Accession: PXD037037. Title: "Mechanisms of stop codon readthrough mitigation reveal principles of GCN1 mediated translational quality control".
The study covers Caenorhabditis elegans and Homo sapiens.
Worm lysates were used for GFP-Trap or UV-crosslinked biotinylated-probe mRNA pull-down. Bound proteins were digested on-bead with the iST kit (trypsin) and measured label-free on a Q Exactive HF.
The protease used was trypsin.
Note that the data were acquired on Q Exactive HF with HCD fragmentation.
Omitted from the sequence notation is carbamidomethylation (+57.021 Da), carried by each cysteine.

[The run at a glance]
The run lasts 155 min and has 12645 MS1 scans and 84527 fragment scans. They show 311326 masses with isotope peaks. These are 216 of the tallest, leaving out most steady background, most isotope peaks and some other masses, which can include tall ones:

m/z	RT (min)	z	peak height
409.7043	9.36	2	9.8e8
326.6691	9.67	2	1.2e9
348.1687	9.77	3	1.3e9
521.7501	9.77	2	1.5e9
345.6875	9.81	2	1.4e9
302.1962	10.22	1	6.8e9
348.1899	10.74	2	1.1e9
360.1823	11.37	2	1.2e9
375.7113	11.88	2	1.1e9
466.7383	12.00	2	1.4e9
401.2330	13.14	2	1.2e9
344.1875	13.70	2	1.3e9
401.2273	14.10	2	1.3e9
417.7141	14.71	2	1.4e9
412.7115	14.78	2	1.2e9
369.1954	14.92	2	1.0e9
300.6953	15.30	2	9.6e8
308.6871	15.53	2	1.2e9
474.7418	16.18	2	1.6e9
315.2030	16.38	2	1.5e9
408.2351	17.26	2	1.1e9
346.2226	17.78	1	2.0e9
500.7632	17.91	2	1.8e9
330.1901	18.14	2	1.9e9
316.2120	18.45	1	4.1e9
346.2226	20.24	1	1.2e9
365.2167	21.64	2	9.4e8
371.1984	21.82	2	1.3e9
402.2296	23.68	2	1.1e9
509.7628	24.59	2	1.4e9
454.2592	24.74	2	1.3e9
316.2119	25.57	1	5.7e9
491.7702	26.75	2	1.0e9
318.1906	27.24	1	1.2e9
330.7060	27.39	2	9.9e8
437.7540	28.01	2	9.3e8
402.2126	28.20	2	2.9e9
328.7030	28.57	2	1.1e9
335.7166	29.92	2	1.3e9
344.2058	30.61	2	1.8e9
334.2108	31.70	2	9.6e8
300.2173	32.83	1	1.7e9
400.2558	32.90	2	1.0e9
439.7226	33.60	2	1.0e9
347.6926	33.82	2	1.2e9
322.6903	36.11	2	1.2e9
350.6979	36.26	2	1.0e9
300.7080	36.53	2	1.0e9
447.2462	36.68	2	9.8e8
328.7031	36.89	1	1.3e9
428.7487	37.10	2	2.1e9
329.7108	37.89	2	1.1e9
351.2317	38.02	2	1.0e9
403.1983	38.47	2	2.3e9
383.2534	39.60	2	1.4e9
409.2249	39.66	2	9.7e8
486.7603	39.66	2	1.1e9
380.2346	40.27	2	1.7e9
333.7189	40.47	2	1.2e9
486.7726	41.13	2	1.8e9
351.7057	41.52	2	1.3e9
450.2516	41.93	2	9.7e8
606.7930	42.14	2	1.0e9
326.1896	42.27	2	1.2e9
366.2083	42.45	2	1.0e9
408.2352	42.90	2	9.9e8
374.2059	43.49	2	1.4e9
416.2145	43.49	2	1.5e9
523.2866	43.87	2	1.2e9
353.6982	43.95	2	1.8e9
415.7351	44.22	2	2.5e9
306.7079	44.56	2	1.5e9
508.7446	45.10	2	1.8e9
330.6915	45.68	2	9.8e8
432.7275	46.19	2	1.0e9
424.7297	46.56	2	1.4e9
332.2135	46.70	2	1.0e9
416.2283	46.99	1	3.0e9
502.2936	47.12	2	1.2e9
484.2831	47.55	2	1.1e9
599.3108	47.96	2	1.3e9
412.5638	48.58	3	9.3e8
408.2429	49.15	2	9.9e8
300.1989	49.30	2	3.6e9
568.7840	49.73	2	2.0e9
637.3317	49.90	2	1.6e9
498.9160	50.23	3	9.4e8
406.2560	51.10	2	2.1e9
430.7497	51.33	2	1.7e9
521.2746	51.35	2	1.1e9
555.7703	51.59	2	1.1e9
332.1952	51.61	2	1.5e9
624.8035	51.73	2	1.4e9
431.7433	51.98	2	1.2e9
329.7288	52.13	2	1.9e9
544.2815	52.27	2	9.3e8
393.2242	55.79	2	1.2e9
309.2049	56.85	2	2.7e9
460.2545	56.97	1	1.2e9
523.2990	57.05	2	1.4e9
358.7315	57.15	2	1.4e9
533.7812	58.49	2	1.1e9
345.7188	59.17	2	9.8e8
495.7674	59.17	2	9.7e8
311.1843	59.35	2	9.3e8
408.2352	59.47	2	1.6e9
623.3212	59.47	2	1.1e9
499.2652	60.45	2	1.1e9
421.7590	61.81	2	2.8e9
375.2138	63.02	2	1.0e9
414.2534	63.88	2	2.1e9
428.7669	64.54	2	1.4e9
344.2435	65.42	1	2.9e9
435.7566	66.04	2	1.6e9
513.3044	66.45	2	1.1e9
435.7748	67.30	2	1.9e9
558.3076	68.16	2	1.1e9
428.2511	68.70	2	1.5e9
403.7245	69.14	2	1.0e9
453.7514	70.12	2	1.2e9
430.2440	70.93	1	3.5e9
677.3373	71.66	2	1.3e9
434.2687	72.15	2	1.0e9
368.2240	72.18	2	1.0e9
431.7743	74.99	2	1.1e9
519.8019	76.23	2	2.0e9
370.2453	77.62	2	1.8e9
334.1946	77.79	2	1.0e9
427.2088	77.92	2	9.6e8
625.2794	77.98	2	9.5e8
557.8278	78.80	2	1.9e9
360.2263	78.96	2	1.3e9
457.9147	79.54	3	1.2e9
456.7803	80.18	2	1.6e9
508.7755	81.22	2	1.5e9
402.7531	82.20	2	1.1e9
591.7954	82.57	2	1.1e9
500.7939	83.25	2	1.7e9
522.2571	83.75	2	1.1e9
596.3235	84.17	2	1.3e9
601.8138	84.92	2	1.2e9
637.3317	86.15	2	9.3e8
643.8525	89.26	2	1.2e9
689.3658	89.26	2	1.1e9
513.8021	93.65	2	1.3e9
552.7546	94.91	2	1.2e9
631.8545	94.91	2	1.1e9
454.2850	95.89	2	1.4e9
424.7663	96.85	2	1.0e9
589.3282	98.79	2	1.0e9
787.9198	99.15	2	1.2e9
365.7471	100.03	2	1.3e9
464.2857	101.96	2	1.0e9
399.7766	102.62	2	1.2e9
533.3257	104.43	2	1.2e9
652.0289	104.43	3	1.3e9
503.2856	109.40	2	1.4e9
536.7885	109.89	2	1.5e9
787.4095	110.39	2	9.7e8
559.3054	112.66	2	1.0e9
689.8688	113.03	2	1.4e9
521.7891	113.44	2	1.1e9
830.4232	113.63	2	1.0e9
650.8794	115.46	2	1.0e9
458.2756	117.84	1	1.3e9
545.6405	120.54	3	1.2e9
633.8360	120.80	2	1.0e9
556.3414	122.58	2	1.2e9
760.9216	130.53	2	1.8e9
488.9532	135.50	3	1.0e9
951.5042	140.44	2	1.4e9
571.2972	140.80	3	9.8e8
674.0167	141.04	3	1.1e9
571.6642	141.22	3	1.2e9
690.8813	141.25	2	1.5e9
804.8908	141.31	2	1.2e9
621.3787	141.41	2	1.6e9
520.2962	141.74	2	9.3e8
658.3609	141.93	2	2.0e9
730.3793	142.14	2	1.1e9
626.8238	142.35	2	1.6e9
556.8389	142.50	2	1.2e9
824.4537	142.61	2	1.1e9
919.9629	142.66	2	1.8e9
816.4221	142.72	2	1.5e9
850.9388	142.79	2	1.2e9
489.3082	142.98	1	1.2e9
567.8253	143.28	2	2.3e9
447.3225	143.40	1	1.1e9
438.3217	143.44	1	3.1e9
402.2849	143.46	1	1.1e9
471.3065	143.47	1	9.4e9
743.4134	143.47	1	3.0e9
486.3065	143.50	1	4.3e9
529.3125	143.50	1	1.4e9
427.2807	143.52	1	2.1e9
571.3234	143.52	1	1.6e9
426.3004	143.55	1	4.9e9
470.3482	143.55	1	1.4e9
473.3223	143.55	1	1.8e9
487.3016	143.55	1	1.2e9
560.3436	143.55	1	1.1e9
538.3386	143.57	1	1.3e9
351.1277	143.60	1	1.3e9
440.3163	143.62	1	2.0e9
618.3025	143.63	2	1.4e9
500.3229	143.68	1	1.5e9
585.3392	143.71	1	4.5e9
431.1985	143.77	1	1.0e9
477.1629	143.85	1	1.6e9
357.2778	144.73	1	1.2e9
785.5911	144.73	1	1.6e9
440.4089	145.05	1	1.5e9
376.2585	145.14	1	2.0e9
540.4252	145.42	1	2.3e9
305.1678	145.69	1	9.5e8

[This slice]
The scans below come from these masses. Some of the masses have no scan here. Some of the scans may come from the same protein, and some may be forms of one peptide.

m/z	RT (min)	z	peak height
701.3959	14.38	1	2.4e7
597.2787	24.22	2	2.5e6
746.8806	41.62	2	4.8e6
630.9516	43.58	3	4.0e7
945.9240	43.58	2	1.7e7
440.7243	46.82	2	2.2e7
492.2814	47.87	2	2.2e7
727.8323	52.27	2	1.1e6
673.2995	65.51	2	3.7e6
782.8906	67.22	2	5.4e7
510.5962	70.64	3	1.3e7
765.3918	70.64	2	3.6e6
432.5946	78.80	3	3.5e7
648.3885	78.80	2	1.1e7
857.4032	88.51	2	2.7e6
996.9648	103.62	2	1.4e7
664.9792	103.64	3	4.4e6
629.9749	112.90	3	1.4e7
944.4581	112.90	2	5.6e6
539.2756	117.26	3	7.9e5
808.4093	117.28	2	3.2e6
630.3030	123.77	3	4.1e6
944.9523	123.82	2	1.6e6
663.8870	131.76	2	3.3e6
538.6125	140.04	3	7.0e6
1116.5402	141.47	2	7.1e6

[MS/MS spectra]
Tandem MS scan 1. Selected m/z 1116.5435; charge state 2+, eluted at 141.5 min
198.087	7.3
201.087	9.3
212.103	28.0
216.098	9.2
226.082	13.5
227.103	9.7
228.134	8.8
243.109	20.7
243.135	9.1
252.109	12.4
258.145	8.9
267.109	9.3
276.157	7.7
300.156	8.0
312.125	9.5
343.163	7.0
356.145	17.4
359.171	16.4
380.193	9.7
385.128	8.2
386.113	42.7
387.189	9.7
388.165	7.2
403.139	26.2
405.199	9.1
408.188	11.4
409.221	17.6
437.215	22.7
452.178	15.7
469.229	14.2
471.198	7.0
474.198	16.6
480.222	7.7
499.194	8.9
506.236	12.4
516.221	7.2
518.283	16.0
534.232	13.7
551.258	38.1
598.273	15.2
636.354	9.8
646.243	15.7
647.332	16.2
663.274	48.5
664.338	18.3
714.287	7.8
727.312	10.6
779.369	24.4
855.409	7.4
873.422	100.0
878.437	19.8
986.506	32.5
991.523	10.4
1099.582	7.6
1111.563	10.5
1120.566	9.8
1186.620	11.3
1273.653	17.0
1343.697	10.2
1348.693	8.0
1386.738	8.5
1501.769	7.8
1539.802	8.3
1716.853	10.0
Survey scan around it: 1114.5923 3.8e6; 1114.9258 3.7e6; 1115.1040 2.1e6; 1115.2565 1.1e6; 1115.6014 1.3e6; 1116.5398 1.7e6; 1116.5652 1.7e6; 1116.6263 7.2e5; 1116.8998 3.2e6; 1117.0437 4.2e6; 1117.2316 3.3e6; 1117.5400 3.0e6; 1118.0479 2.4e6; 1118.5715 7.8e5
First choice: QNCINTDLSSILPEELEEK (0.99)
Source protein: Nop domain-containing protein (nol-58, O45012)
Peak labels:
198.087 int. NT-H2O
216.098 int. NT
226.082 b2-NH3
227.103 int. PE
228.134 int. IN
243.109 b2
243.135 int. EL
258.145 y2-H2O
276.157 y2
356.145 int. PEE
385.128 b3-H2O
386.113 b3-NH3
387.189 y3-H2O
388.165 int. NCI
403.139 b3
405.199 y3
469.229 int. LPEE
499.194 b4-NH3
516.221 b4
518.283 y4
598.273 int. PEELE
714.287 b6-NH3
727.312 int. PEELEE
855.409 y7-H2O
873.422 y7
986.506 y8
1099.582 y9
1186.620 y10
1273.653 y11
1386.738 y12
1501.769 y13
1716.853 y15

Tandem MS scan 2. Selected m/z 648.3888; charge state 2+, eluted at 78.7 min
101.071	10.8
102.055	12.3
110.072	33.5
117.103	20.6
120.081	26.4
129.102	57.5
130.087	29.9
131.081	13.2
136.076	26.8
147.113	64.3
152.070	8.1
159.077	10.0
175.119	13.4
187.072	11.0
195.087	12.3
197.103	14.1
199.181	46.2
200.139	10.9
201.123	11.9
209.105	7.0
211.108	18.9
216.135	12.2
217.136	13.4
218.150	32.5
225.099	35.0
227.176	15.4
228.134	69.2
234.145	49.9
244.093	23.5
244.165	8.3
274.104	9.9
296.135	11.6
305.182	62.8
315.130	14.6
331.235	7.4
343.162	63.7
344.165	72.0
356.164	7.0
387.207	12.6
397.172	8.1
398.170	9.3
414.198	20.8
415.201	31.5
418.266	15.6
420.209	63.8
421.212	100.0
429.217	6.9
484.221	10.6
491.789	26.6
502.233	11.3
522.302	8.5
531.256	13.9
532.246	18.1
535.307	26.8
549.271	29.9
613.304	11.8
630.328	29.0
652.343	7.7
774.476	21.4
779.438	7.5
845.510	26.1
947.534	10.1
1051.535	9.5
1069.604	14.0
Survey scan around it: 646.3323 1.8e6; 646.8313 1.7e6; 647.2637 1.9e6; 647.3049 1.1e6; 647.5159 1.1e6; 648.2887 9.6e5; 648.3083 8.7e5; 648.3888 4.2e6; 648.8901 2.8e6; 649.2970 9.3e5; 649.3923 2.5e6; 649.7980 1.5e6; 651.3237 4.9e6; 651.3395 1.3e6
First choice: LISHAGSLVSLAK (0.99)
Source protein: Nop domain-containing protein (nol-58, O45012)
Peak labels:
110.072 H immonium
129.102 y1-H2O
130.087 y1-NH3
147.113 y1
199.181 a2
200.139 y2-H2O
201.123 y2-NH3
218.150 y2
227.176 b2
296.135 int. SHA
331.235 y3
418.266 y4
491.789 y10²⁺
522.302 b5
535.307 y11²⁺
774.476 y8
779.438 b8
845.510 y9
947.534 b10-H2O
1069.604 y11

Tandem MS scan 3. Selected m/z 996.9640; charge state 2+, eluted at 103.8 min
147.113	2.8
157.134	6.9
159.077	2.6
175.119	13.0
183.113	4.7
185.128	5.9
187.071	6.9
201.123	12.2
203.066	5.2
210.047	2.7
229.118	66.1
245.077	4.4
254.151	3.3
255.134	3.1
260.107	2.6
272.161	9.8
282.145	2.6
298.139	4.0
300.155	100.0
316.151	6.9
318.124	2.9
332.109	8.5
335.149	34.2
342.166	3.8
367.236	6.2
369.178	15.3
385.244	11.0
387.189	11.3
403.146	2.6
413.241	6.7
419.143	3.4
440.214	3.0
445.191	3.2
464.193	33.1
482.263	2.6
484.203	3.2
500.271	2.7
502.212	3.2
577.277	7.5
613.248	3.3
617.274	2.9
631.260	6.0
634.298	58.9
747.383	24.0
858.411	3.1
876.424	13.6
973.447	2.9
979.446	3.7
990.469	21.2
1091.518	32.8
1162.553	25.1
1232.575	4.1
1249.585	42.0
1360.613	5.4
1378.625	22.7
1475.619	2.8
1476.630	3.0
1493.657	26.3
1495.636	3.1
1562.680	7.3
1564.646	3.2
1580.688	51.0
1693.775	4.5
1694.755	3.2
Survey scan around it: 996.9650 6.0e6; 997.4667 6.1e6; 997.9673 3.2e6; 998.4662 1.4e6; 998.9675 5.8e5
First choice: IDALSDESATNEIGIECR (0.99)
Source protein: Nop domain-containing protein (nol-58, O45012)
Peak labels:
157.134 int. AL-CO
159.077 int. SA
175.119 y1
185.128 int. AL
187.071 int. DA
201.123 a2
203.066 int. SD
229.118 b2
245.077 int. DE
272.161 a3
282.145 b3-H2O
298.139 int. LSD-H2O
300.155 b3
316.151 int. LSD
318.124 y2-NH3
332.109 int. SDE
335.149 y2
385.244 a4
387.189 int. DALS
403.146 int. DESA
413.241 b4
419.143 int. SDES
445.191 int. LSDE
464.193 y3
482.263 b5-H2O
500.271 b5
577.277 y4
617.274 y5-NH3
634.298 y5
747.383 y6
858.411 y7-H2O
876.424 y7
973.447 y8-NH3
990.469 y8
1091.518 y9
1162.553 y10
1249.585 y11
1360.613 y12-H2O
1378.625 y12
1476.630 y13-NH3
1493.657 y13
1562.680 y14-H2O
1580.688 y14
1693.775 y15

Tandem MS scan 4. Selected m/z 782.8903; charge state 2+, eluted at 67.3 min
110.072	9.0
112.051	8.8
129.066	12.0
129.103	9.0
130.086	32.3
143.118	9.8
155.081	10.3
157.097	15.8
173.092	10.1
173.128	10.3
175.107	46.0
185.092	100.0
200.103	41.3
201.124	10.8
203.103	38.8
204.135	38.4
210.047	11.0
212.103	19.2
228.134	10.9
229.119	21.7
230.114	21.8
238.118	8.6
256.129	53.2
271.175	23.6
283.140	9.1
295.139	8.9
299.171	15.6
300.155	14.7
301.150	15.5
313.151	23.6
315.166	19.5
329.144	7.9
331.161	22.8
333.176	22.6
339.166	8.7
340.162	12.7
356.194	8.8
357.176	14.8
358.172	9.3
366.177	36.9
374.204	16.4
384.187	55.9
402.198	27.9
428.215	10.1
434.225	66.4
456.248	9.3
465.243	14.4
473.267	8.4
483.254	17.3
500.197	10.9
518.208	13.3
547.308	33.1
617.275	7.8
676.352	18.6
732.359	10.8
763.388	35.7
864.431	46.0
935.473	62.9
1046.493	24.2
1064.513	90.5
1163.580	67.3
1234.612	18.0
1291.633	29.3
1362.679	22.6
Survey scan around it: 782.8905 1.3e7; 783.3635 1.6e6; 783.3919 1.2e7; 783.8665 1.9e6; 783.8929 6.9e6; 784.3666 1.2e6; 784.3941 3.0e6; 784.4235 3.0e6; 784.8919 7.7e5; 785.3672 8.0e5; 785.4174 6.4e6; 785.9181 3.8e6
First choice: TTAGAVEATSEITEGK (0.99)
Source protein: Nop domain-containing protein (nol-58, O45012)
Peak labels:
129.066 int. AG
129.103 y1-H2O
130.086 y1-NH3
155.081 int. TA-H2O
173.092 int. TA
175.107 a2
185.092 b2-H2O
200.103 int. AGA
201.124 int. VE-CO
203.103 b2
204.135 y2
212.103 int. TAG-H2O
228.134 int. GAV
229.119 int. VE
230.114 int. TAG
256.129 b3-H2O
299.171 int. AGAV
300.155 int. AVE
301.150 int. TAGA
313.151 b4-H2O
315.166 y3-H2O
331.161 b4
333.176 y3
357.176 int. GAVE
374.204 a5
384.187 b5-H2O
402.198 b5
434.225 y4
483.254 b6-H2O
547.308 y5
676.352 y6
732.359 y15²⁺
763.388 y7
864.431 y8
935.473 y9
1046.493 y10-H2O
1064.513 y10
1163.580 y11
1234.612 y12
1291.633 y13
1362.679 y14

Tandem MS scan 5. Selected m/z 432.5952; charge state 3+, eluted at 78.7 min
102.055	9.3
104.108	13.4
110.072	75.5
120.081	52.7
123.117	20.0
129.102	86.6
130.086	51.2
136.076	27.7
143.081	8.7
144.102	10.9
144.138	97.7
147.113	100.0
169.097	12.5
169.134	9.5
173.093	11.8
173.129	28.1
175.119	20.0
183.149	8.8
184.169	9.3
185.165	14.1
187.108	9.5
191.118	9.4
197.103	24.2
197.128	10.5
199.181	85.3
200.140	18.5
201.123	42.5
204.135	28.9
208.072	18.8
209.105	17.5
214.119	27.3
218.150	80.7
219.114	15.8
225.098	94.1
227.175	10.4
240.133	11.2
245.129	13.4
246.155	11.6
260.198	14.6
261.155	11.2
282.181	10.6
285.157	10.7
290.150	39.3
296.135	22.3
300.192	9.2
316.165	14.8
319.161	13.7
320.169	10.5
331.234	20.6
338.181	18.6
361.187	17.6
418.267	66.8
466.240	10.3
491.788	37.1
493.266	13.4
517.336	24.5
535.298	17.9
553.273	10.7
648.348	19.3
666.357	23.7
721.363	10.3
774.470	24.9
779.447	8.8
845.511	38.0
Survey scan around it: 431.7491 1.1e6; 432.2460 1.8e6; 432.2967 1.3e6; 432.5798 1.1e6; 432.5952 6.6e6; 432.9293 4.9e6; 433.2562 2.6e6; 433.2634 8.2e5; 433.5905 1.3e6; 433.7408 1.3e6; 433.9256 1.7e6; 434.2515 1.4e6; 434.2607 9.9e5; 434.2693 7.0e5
Same neutral mass as scan 2, in a different charge state and at about the same time. Shared peaks include scan 2's y1, y2, y3, y4, y8, y9, y10²⁺ and y11²⁺.
First choice: LISHAGSLVSLAK (0.99)
Source protein: Nop domain-containing protein (nol-58, O45012)
Peak labels:
110.072 H immonium
129.102 y1-H2O
130.086 y1-NH3
147.113 y1
169.097 int. VS-H2O
187.108 int. VS
197.103 int. SH-CO
199.181 a2
200.140 y2-H2O
201.123 y2-NH3
209.105 int. HA
218.150 y2
225.098 int. SH
227.175 b2
282.181 int. SLV-H2O
296.135 int. SHA
300.192 int. SLV
331.234 y3
338.181 int. ISH
418.267 y4
491.788 y10²⁺
517.336 y5
535.298 y11²⁺
648.348 b7-H2O
666.357 b7
774.470 y8
779.447 b8
845.511 y9

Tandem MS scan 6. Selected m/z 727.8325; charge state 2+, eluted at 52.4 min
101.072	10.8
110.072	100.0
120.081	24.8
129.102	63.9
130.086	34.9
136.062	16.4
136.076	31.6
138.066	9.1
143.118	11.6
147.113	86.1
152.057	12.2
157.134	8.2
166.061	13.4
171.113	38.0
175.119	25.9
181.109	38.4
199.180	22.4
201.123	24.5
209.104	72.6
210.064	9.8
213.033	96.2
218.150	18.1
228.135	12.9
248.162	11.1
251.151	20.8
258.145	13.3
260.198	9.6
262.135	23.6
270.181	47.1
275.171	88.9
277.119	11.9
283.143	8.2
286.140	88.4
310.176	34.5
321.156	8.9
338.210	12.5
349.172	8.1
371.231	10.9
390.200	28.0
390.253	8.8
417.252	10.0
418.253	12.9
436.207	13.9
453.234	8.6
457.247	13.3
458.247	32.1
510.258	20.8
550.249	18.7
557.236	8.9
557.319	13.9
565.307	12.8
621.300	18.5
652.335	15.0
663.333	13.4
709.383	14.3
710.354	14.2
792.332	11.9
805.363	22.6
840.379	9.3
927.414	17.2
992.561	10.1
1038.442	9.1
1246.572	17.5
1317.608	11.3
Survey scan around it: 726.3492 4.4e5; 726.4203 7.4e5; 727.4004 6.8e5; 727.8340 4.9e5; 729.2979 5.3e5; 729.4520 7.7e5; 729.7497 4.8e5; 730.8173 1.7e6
First choice: HAADSYFLNSSDK (0.99)
Source protein: Phytanoyl-CoA dioxygenase domain-containing protein 1 homolog (Y105C5B.9, Q9NAM7)
Peak labels:
110.072 H immonium
120.081 F immonium
129.102 y1-H2O
130.086 y1-NH3
136.076 Y immonium
147.113 y1
181.109 a2
209.104 b2
349.172 y3
436.207 y4
550.249 y5
663.333 y6
792.332 b7
1246.572 y11
1317.608 y12

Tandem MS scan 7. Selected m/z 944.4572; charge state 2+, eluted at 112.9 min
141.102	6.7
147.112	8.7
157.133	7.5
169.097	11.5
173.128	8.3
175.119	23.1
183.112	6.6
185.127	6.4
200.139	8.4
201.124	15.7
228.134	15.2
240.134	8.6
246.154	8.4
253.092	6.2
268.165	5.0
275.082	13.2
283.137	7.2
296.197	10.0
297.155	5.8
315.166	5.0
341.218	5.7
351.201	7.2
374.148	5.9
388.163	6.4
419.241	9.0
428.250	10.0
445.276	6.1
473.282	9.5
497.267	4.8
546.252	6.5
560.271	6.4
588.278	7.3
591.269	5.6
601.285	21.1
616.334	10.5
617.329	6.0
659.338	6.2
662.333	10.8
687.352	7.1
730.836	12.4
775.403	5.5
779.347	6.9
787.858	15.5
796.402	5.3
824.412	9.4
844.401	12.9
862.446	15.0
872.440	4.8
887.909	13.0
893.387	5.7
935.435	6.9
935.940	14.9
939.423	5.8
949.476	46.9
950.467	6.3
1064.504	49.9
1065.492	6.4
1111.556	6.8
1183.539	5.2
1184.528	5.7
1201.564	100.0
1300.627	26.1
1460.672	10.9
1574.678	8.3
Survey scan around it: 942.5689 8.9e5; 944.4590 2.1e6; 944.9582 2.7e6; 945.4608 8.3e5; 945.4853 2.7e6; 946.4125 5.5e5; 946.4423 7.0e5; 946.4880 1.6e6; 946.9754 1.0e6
First choice: LSLNCVHDSSINELMR (0.99)
Source protein: Nop domain-containing protein (nol-58, O45012)
Peak labels:
173.128 a2
175.119 y1
183.112 b2-H2O
200.139 int. LN-CO
201.124 b2
228.134 int. LN
253.092 int. HD
275.082 int. NC
296.197 b3-H2O
297.155 int. SLN-H2O
315.166 int. SLN
374.148 int. NCV
388.163 int. LNC
419.241 y3
428.250 b4
588.278 b5
601.285 y10²⁺
662.333 y5
687.352 b6
730.836 y12²⁺
775.403 y6
779.347 y13-NH3²⁺
787.858 y13²⁺
824.412 b7
844.401 y14²⁺
862.446 y7
887.909 y15²⁺
935.435 precursor-H2O²⁺
935.940 precursor-NH3²⁺
939.423 b8
949.476 y8
1064.504 y9
1183.539 y10-H2O
1184.528 y10-NH3
1201.564 y10
1300.627 y11
1460.672 y12
1574.678 y13

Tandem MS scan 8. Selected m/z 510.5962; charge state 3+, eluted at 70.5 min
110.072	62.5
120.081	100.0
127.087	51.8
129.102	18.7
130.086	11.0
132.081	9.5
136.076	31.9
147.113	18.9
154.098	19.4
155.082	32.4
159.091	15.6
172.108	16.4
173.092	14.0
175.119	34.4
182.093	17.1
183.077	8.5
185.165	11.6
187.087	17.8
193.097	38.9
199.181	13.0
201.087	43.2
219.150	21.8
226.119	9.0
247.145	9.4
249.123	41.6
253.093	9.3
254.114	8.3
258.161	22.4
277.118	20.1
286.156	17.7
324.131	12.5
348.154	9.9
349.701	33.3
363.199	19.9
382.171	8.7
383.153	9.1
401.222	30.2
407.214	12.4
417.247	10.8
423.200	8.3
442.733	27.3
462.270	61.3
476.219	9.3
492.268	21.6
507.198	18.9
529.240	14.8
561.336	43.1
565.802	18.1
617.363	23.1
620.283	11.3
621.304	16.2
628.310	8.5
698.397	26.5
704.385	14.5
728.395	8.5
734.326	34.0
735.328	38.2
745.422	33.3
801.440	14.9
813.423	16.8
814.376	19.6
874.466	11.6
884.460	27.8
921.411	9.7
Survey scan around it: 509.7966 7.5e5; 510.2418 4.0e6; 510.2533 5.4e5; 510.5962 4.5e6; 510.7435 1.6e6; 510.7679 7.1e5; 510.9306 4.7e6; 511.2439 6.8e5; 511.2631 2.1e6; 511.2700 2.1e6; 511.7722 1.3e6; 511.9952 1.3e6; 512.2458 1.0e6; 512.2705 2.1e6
First choice: QAAEFVADHVVTSR (0.99)
Source protein: Uncharacterized protein B0035.15 (B0035.15, Q17439)
Peak labels:
110.072 H immonium
120.081 F immonium
172.108 a2
173.092 int. AE-CO
175.119 y1
182.093 b2-H2O
183.077 b2-NH3
201.087 int. AE
219.150 int. FV-CO
247.145 int. FV
249.123 int. EF-CO
253.093 int. DH
254.114 b3-NH3
277.118 int. EF
324.131 int. ADH
348.154 int. AEF
349.701 y6²⁺
363.199 y3
382.171 b4-H2O
383.153 b4-NH3
407.214 y7²⁺
423.200 int. VADH
442.733 y8²⁺
462.270 y4
476.219 b9-H2O²⁺
492.268 y9²⁺
529.240 b5-H2O
561.336 y5
565.802 y10²⁺
628.310 b6-H2O
698.397 y6
813.423 y7
814.376 b8-H2O
884.460 y8

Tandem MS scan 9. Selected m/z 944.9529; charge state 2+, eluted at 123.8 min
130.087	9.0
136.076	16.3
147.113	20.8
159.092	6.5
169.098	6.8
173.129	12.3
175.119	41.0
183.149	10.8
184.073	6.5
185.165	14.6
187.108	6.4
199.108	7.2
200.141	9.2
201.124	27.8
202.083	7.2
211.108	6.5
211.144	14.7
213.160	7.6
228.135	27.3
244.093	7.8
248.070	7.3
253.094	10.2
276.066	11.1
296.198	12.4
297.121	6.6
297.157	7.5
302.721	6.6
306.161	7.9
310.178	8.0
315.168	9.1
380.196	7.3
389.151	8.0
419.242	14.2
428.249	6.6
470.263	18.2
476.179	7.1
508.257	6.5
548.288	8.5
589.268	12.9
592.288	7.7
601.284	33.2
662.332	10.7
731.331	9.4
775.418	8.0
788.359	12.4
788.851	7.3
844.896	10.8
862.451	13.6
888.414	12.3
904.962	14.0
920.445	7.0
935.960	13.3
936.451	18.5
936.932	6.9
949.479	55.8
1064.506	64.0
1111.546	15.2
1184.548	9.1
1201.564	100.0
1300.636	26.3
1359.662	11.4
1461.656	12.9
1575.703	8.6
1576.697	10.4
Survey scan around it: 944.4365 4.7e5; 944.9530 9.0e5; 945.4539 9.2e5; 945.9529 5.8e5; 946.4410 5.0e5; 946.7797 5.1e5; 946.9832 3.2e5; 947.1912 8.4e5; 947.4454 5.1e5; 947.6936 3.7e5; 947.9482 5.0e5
Compared with scan 7, the neutral mass is about 0.99 Da heavier. The peaks in common include scan 7's y5, y6, y7, y8, y9, y10, y10²⁺ and y11. Shifted by that mass, divided by the ion's charge: that scan's b5 to 589.268, y13 to 1575.703, y13²⁺ to 788.359, y14²⁺ to 844.896, y15²⁺ to 888.414.
First choice: LSLN(deam)CVHDSSINELMR (0.85)
Source protein: Nop domain-containing protein (nol-58, O45012)
Peak labels:
173.129 a2
175.119 y1
200.141 int. IN-CO
201.124 b2
228.135 int. IN
244.093 int. NE
248.070 int. N(deam)C-CO
253.094 int. HD
276.066 int. N(deam)C
296.198 b3-H2O
297.157 int. SIN-H2O
306.161 y2
315.168 int. SIN
389.151 int. LN(deam)C
419.242 y3
470.263 int. INEL
548.288 y4
589.268 b5
592.288 y10-H2O²⁺
601.284 y10²⁺
662.332 y5
775.418 y6
788.359 y13²⁺
844.896 y14²⁺
862.451 y7
888.414 y15²⁺
935.960 precursor-H2O²⁺
936.451 precursor-NH3²⁺
949.479 y8
1064.506 y9
1184.548 y10-NH3
1201.564 y10
1300.636 y11
1575.703 y13
1576.697 y13 isotope

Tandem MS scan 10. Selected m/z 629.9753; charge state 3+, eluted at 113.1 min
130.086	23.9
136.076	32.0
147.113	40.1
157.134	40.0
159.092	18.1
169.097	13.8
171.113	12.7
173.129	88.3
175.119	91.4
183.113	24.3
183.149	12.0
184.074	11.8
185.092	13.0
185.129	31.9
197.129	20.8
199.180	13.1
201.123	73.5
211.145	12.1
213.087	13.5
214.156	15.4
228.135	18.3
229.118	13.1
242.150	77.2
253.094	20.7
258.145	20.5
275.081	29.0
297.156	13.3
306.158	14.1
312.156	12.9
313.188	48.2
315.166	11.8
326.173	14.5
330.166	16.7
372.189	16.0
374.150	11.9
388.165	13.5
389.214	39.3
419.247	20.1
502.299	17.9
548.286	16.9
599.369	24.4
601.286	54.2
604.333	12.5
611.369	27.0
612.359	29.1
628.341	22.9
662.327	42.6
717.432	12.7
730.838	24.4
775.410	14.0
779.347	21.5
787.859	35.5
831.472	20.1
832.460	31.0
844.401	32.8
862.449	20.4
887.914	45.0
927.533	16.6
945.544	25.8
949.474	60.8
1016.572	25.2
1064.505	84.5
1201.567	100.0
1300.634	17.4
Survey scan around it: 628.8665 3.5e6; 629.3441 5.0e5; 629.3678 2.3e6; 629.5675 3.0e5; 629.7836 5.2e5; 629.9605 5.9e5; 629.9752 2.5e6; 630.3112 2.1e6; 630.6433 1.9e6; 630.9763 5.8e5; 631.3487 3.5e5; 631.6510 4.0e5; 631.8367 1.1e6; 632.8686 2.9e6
Same neutral mass as scan 7, at another charge and at about the same time. Shared peaks include that scan's y9, y10, y10²⁺, y11, y12²⁺, y13²⁺, y14²⁺ and y15²⁺.
First choice: LSLNCVHDSSINELMR (0.99)
Source protein: Nop domain-containing protein (nol-58, O45012)
Peak labels:
173.129 a2
175.119 y1
183.113 b2-H2O
201.123 b2
228.135 int. LN
253.094 int. HD
275.081 int. NC
297.156 int. SLN-H2O
306.158 y2
315.166 int. SLN
374.150 int. NCV
388.165 int. LNC
419.247 y3
548.286 y4
601.286 y10²⁺
662.327 y5
730.838 y12²⁺
775.410 y6
779.347 y13-NH3²⁺
787.859 y13²⁺
844.401 y14²⁺
862.449 y7
887.914 y15²⁺
949.474 y8
1064.505 y9
1201.567 y10
1300.634 y11

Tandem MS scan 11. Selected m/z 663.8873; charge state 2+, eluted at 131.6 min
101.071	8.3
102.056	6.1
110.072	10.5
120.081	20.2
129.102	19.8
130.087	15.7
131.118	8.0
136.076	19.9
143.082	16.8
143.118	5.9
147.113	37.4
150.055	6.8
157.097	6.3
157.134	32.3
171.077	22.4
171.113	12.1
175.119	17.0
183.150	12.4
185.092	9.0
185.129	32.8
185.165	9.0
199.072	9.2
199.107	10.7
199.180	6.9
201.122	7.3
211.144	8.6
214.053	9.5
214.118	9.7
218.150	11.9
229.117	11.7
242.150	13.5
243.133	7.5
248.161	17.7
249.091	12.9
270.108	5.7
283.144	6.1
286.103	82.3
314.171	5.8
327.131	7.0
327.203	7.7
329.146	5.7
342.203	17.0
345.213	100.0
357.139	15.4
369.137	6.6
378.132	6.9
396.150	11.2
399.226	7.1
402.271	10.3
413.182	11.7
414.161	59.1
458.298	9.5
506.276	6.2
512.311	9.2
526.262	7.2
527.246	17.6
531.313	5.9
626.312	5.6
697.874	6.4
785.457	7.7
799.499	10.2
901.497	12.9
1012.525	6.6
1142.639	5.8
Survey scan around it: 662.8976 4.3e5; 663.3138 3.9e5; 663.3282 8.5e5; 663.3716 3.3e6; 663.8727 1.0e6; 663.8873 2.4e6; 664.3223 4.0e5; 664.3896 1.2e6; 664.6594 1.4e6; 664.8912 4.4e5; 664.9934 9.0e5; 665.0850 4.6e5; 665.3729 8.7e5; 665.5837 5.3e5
First choice: ALLQEQLEALAK (0.99)
Source protein: Oxysterol-binding protein (obr-1, A7DTF2)
Peak labels:
101.071 Q immonium
102.056 E immonium
129.102 y1-H2O
130.087 y1-NH3
147.113 y1
157.134 a2
185.129 b2
201.122 y2-NH3
218.150 y2
402.271 y4
506.276 y9-H2O²⁺
531.313 y5
901.497 y8
1012.525 y9-NH3
1142.639 y10

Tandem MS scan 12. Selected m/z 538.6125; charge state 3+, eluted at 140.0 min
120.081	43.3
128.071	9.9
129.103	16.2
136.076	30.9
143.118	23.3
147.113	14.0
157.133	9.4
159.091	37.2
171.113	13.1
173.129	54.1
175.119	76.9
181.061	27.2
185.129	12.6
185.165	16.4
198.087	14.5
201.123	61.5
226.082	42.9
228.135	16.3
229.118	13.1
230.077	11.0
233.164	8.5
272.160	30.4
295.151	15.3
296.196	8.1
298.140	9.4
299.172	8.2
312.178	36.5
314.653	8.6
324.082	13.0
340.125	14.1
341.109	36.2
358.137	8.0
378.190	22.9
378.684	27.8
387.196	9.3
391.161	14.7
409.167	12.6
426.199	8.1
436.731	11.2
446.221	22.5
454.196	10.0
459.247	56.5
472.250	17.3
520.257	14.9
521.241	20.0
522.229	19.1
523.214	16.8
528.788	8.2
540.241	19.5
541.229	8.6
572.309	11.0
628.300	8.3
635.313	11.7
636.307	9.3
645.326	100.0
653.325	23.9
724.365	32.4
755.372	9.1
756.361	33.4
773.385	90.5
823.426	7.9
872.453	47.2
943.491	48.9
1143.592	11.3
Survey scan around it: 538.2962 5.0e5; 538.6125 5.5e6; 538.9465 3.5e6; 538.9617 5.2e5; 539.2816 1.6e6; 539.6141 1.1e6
First choice: QNDLSLAVQWFHR (0.99)
Source protein: Stress-induced-phosphoprotein 1 (sti-1, O16259)
Peak labels:
120.081 F immonium
143.118 int. AV-CO
157.133 int. LA-CO
159.091 W immonium
171.113 int. AV
173.129 int. LS-CO
175.119 y1
185.129 int. LA
201.123 int. LS
226.082 b2-NH3
228.135 int. VQ
229.118 int. DL
230.077 int. ND
272.160 int. SLA
295.151 y2-NH3
299.172 int. AVQ
312.178 y2
314.653 y4-NH3²⁺
340.125 b3-H2O
341.109 b3-NH3
358.137 b3
378.684 y5-NH3²⁺
387.196 y5²⁺
436.731 y6²⁺
454.196 b4-NH3
459.247 y3
472.250 y7²⁺
528.788 y8²⁺
540.241 b5-H2O
541.229 b5-NH3
572.309 y9²⁺
628.300 y4-NH3
645.326 y4
653.325 b6-H2O
724.365 b7-H2O
756.361 y5-NH3
773.385 y5
823.426 b8-H2O
872.453 y6
943.491 y7

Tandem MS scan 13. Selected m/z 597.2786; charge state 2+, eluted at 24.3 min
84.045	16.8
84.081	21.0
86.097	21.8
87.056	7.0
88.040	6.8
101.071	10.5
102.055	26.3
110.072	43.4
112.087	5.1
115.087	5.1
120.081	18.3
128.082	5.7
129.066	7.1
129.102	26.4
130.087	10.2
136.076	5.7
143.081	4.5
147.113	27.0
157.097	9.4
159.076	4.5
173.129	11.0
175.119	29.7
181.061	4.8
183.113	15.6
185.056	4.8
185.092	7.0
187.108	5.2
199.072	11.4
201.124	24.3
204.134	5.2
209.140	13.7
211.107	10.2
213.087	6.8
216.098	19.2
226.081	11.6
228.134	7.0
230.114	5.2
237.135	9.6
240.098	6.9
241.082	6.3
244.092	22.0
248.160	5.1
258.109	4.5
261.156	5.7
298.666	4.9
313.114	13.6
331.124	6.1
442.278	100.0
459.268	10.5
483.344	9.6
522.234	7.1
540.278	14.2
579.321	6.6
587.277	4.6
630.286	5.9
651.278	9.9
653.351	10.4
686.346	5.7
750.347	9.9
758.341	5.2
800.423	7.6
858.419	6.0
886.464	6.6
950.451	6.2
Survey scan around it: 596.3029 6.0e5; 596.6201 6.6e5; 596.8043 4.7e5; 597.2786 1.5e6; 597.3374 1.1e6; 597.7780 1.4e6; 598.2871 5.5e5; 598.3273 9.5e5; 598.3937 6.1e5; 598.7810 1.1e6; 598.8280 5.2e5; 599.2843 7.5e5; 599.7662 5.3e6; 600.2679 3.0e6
First choice: NESLVENM(ox)NK (0.99)
Source protein: Uncharacterized protein B0035.15 (B0035.15, Q17439)
Peak labels:
84.045 E-H2O immonium
84.081 K-NH3 immonium
86.097 L/I immonium
87.056 a1
102.055 E immonium
129.102 y1-H2O
130.087 y1-NH3
147.113 y1
216.098 a2
226.081 b2-H2O
244.092 b2
261.156 y2
313.114 b3-H2O
331.124 b3
522.234 y4
587.277 y5-CH4SO
651.278 y5
686.346 y6-CH4SO
750.347 y6
886.464 y8-CH4SO
950.451 y8
Probable co-eluting peptide: ERETNQETFGHNAVR/3 at m/z 596.62, with y1 175.119, y4 459.268, b5 630.286, y6 653.351, b6 758.341

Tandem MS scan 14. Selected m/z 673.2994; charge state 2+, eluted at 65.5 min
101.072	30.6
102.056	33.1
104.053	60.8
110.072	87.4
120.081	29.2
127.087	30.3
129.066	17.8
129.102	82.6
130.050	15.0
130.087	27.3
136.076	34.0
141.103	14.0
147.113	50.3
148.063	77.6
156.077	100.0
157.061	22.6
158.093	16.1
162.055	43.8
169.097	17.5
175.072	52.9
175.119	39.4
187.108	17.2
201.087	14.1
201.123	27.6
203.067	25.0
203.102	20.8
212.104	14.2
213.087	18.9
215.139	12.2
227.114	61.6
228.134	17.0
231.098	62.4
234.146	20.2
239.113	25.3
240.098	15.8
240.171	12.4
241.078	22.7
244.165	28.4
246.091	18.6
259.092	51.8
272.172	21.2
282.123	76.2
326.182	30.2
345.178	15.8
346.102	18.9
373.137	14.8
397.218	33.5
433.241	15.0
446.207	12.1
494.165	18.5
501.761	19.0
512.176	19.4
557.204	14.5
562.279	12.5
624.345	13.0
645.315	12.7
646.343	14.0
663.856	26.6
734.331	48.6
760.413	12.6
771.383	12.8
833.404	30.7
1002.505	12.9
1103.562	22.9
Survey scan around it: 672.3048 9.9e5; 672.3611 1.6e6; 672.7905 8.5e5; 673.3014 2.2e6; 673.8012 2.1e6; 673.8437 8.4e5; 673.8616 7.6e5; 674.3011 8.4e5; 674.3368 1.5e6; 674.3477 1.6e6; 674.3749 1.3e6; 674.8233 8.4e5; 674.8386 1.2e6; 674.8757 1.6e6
First choice: EEMNAM(ox)NLAVAH (0.99)
Source protein: Nop domain-containing protein (nol-58, O45012)
Peak labels:
102.056 a1
104.053 M immonium
110.072 H immonium
156.077 y1
227.114 y2
231.098 a2
241.078 b2-H2O
259.092 b2
326.182 y3
397.218 y4
446.207 int. AM(ox)NL
557.204 b5-H2O
624.345 y6
771.383 y7

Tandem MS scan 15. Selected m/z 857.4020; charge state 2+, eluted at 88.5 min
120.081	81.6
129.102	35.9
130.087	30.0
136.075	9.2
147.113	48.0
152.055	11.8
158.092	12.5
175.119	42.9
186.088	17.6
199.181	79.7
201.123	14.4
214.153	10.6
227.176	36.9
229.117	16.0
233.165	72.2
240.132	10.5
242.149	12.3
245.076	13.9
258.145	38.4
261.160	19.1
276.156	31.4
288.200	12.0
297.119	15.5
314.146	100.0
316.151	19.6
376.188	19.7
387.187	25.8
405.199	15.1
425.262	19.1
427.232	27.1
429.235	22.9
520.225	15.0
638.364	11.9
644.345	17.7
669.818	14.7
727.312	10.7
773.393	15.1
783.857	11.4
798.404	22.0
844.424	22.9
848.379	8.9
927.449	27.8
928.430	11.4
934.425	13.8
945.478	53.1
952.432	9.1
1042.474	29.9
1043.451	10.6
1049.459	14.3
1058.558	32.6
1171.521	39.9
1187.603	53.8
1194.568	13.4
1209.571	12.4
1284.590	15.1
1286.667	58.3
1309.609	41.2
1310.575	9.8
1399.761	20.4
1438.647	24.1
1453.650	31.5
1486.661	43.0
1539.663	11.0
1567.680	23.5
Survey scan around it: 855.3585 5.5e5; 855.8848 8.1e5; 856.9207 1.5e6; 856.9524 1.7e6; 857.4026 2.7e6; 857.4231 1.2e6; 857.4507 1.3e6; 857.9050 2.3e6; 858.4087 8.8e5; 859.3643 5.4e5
First choice: FLDEYQRLEDEEK (0.99)
Source protein: Uncharacterized protein B0035.15 (B0035.15, Q17439)
Peak labels:
120.081 F immonium
129.102 y1-H2O
130.087 y1-NH3
136.075 Y immonium
147.113 y1
233.165 a2
258.145 y2-H2O
261.160 b2
276.156 y2
376.188 b3
387.187 y3-H2O
405.199 y3
520.225 y4
669.818 y10²⁺
1194.568 b9
1209.571 y9
1309.609 b10
1438.647 b11
1453.650 y11
1567.680 b12

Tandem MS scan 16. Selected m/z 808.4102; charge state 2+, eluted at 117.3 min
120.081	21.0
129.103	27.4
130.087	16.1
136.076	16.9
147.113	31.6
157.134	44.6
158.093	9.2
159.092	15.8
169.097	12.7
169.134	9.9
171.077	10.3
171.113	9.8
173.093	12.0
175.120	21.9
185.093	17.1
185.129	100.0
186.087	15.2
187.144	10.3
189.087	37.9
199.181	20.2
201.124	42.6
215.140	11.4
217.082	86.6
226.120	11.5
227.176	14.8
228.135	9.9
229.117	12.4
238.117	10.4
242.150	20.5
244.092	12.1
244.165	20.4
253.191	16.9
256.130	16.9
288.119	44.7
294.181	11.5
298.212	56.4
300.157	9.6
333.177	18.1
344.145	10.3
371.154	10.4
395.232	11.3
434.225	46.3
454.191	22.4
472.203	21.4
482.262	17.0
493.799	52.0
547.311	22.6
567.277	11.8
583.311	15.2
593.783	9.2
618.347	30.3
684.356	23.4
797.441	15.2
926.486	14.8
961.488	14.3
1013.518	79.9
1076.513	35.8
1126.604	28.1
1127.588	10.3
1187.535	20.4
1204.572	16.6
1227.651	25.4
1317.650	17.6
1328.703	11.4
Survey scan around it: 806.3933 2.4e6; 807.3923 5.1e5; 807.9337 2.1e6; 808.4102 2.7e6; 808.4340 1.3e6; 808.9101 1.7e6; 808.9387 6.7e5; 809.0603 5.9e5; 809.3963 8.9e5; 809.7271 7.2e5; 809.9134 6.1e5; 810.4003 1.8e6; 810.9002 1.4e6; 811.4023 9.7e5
First choice: SEATTISELTTSTFK (0.99)
Source protein: Uncharacterized protein (CELE_Y57G11C.14, O18238)
Peak labels:
120.081 F immonium
129.103 y1-H2O
130.087 y1-NH3
147.113 y1
189.087 a2
217.082 b2
288.119 b3
294.181 y2
371.154 b4-H2O
395.232 y3
472.203 b5-H2O
482.262 y4
583.311 y5
684.356 y6
797.441 y7
926.486 y8
1013.518 y9
1126.604 y10
1227.651 y11
1328.703 y12

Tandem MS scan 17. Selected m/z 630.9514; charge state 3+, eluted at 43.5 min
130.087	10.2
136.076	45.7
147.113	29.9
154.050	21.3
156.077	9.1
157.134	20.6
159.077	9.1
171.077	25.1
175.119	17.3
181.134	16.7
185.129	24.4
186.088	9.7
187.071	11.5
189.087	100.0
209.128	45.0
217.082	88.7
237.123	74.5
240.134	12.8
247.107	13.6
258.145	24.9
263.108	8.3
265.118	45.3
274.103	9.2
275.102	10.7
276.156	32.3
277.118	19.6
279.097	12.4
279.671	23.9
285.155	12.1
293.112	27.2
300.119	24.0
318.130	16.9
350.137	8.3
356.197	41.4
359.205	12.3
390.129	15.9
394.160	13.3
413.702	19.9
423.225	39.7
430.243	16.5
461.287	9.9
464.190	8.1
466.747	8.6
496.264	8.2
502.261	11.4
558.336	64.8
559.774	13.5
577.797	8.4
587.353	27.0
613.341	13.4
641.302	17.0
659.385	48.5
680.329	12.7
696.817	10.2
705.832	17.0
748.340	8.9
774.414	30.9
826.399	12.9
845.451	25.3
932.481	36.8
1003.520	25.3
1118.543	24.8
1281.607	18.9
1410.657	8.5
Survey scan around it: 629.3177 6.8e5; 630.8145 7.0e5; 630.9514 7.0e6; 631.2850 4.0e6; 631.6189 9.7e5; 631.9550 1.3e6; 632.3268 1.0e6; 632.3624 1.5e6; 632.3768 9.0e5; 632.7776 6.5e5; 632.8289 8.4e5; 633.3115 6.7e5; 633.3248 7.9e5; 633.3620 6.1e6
First choice: SETYEYDASADTPASRK (0.99)
Source protein: Nop domain-containing protein (nol-58, O45012)
Peak labels:
130.087 y1-NH3
136.076 Y immonium
147.113 y1
159.077 int. AS
187.071 int. DA
189.087 a2
217.082 b2
237.123 int. TY-CO
247.107 int. TY-H2O
265.118 int. TY
274.103 int. DAS
275.102 int. YE-H2O
279.097 int. YD
279.671 y5²⁺
293.112 int. YE
300.119 b3-H2O
318.130 b3
350.137 int. YDA
394.160 int. ETY
423.225 y8²⁺
461.287 y4
466.747 y9²⁺
502.261 y10²⁺
558.336 y5
559.774 y11²⁺
641.302 y12²⁺
659.385 y6
696.817 y13-H2O²⁺
705.832 y13²⁺
774.414 y7
845.451 y8
932.481 y9
1003.520 y10
1118.543 y11
1281.607 y12
1410.657 y13

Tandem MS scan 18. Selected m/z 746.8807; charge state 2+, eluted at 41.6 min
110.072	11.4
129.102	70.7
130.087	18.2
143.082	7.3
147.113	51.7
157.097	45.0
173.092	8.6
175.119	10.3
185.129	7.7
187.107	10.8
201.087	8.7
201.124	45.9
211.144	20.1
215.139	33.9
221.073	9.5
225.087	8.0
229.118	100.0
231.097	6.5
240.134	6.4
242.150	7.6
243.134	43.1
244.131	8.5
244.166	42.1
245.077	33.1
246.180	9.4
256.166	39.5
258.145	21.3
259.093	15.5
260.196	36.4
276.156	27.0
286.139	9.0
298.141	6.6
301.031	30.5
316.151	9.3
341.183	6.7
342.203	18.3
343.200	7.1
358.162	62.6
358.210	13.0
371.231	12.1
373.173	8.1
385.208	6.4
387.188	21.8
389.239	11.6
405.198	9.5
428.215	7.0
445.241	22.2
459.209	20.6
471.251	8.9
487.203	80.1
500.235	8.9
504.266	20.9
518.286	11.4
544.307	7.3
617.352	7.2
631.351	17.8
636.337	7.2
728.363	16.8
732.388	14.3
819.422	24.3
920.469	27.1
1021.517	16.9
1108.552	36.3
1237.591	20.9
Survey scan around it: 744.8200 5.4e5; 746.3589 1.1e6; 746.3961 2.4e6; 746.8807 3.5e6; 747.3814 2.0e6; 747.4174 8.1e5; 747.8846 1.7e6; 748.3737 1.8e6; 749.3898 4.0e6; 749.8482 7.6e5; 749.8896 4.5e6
First choice: GVVESTTSTSVSNPK (0.99)
Source protein: Uncharacterized protein (CELE_Y57G11C.14, O18238)
Peak labels:
129.102 a2
130.087 y1-NH3
147.113 y1
157.097 b2
244.166 y2
256.166 b3
298.141 int. VES-H2O
316.151 int. VES
341.183 y3-NH3
358.210 y3
385.208 b4
428.215 y4-NH3
445.241 y4
544.307 y5
732.388 y7
819.422 y8
920.469 y9
1021.517 y10
1108.552 y11
1237.591 y12

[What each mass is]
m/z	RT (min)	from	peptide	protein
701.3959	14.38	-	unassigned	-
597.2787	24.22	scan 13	NESLVENM(ox)NK	B0035.15
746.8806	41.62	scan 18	GVVESTTSTSVSNPK	Uncharacterized protein (O18238)
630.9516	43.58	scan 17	SETYEYDASADTPASRK	nol-58
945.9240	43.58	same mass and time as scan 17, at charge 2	SETYEYDASADTPASRK	nol-58
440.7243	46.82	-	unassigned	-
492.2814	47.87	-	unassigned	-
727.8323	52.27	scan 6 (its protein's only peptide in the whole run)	HAADSYFLNSSDK	Y105C5B.9 (rests on one peptide)
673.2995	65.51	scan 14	EEMNAM(ox)NLAVAH	nol-58
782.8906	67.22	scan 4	TTAGAVEATSEITEGK	nol-58
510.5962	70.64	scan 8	QAAEFVADHVVTSR	B0035.15
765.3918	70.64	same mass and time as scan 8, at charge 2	QAAEFVADHVVTSR	B0035.15
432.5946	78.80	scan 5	LISHAGSLVSLAK	nol-58
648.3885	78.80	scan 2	LISHAGSLVSLAK	nol-58
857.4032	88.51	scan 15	FLDEYQRLEDEEK	B0035.15
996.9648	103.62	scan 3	IDALSDESATNEIGIECR	nol-58
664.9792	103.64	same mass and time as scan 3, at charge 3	IDALSDESATNEIGIECR	nol-58
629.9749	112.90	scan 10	LSLNCVHDSSINELMR	nol-58
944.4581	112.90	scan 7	LSLNCVHDSSINELMR	nol-58
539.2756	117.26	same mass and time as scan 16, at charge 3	SEATTISELTTSTFK	Uncharacterized protein (O18238)
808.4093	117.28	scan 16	SEATTISELTTSTFK	Uncharacterized protein (O18238)
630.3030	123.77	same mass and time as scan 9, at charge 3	LSLN(deam)CVHDSSINELMR	nol-58
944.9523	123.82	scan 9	LSLN(deam)CVHDSSINELMR	nol-58
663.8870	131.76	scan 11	ALLQEQLEALAK	obr-1
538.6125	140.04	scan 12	QNDLSLAVQWFHR	sti-1
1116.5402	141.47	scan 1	QNCINTDLSSILPEELEEK	nol-58

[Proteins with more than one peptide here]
- Scans 1, 2, 3, 4, 5, 7, 9, 10, 14 and 17: 7 peptides of Nop domain-containing protein (nol-58, O45012). These scans cover residues 52-67, 101-116, 131-142, 213-231, 296-308, 370-387 and 420-436 of its 487 residues.
- Scans 8, 13 and 15: 3 peptides of Uncharacterized protein B0035.15 (B0035.15, Q17439). These scans cover residues 60-69, 146-159 and 225-237 of its 283 residues.
- Scans 16 and 18: 2 peptides of Uncharacterized protein (CELE_Y57G11C.14, O18238). These scans cover residues 120-134 and 145-159 of its 242 residues.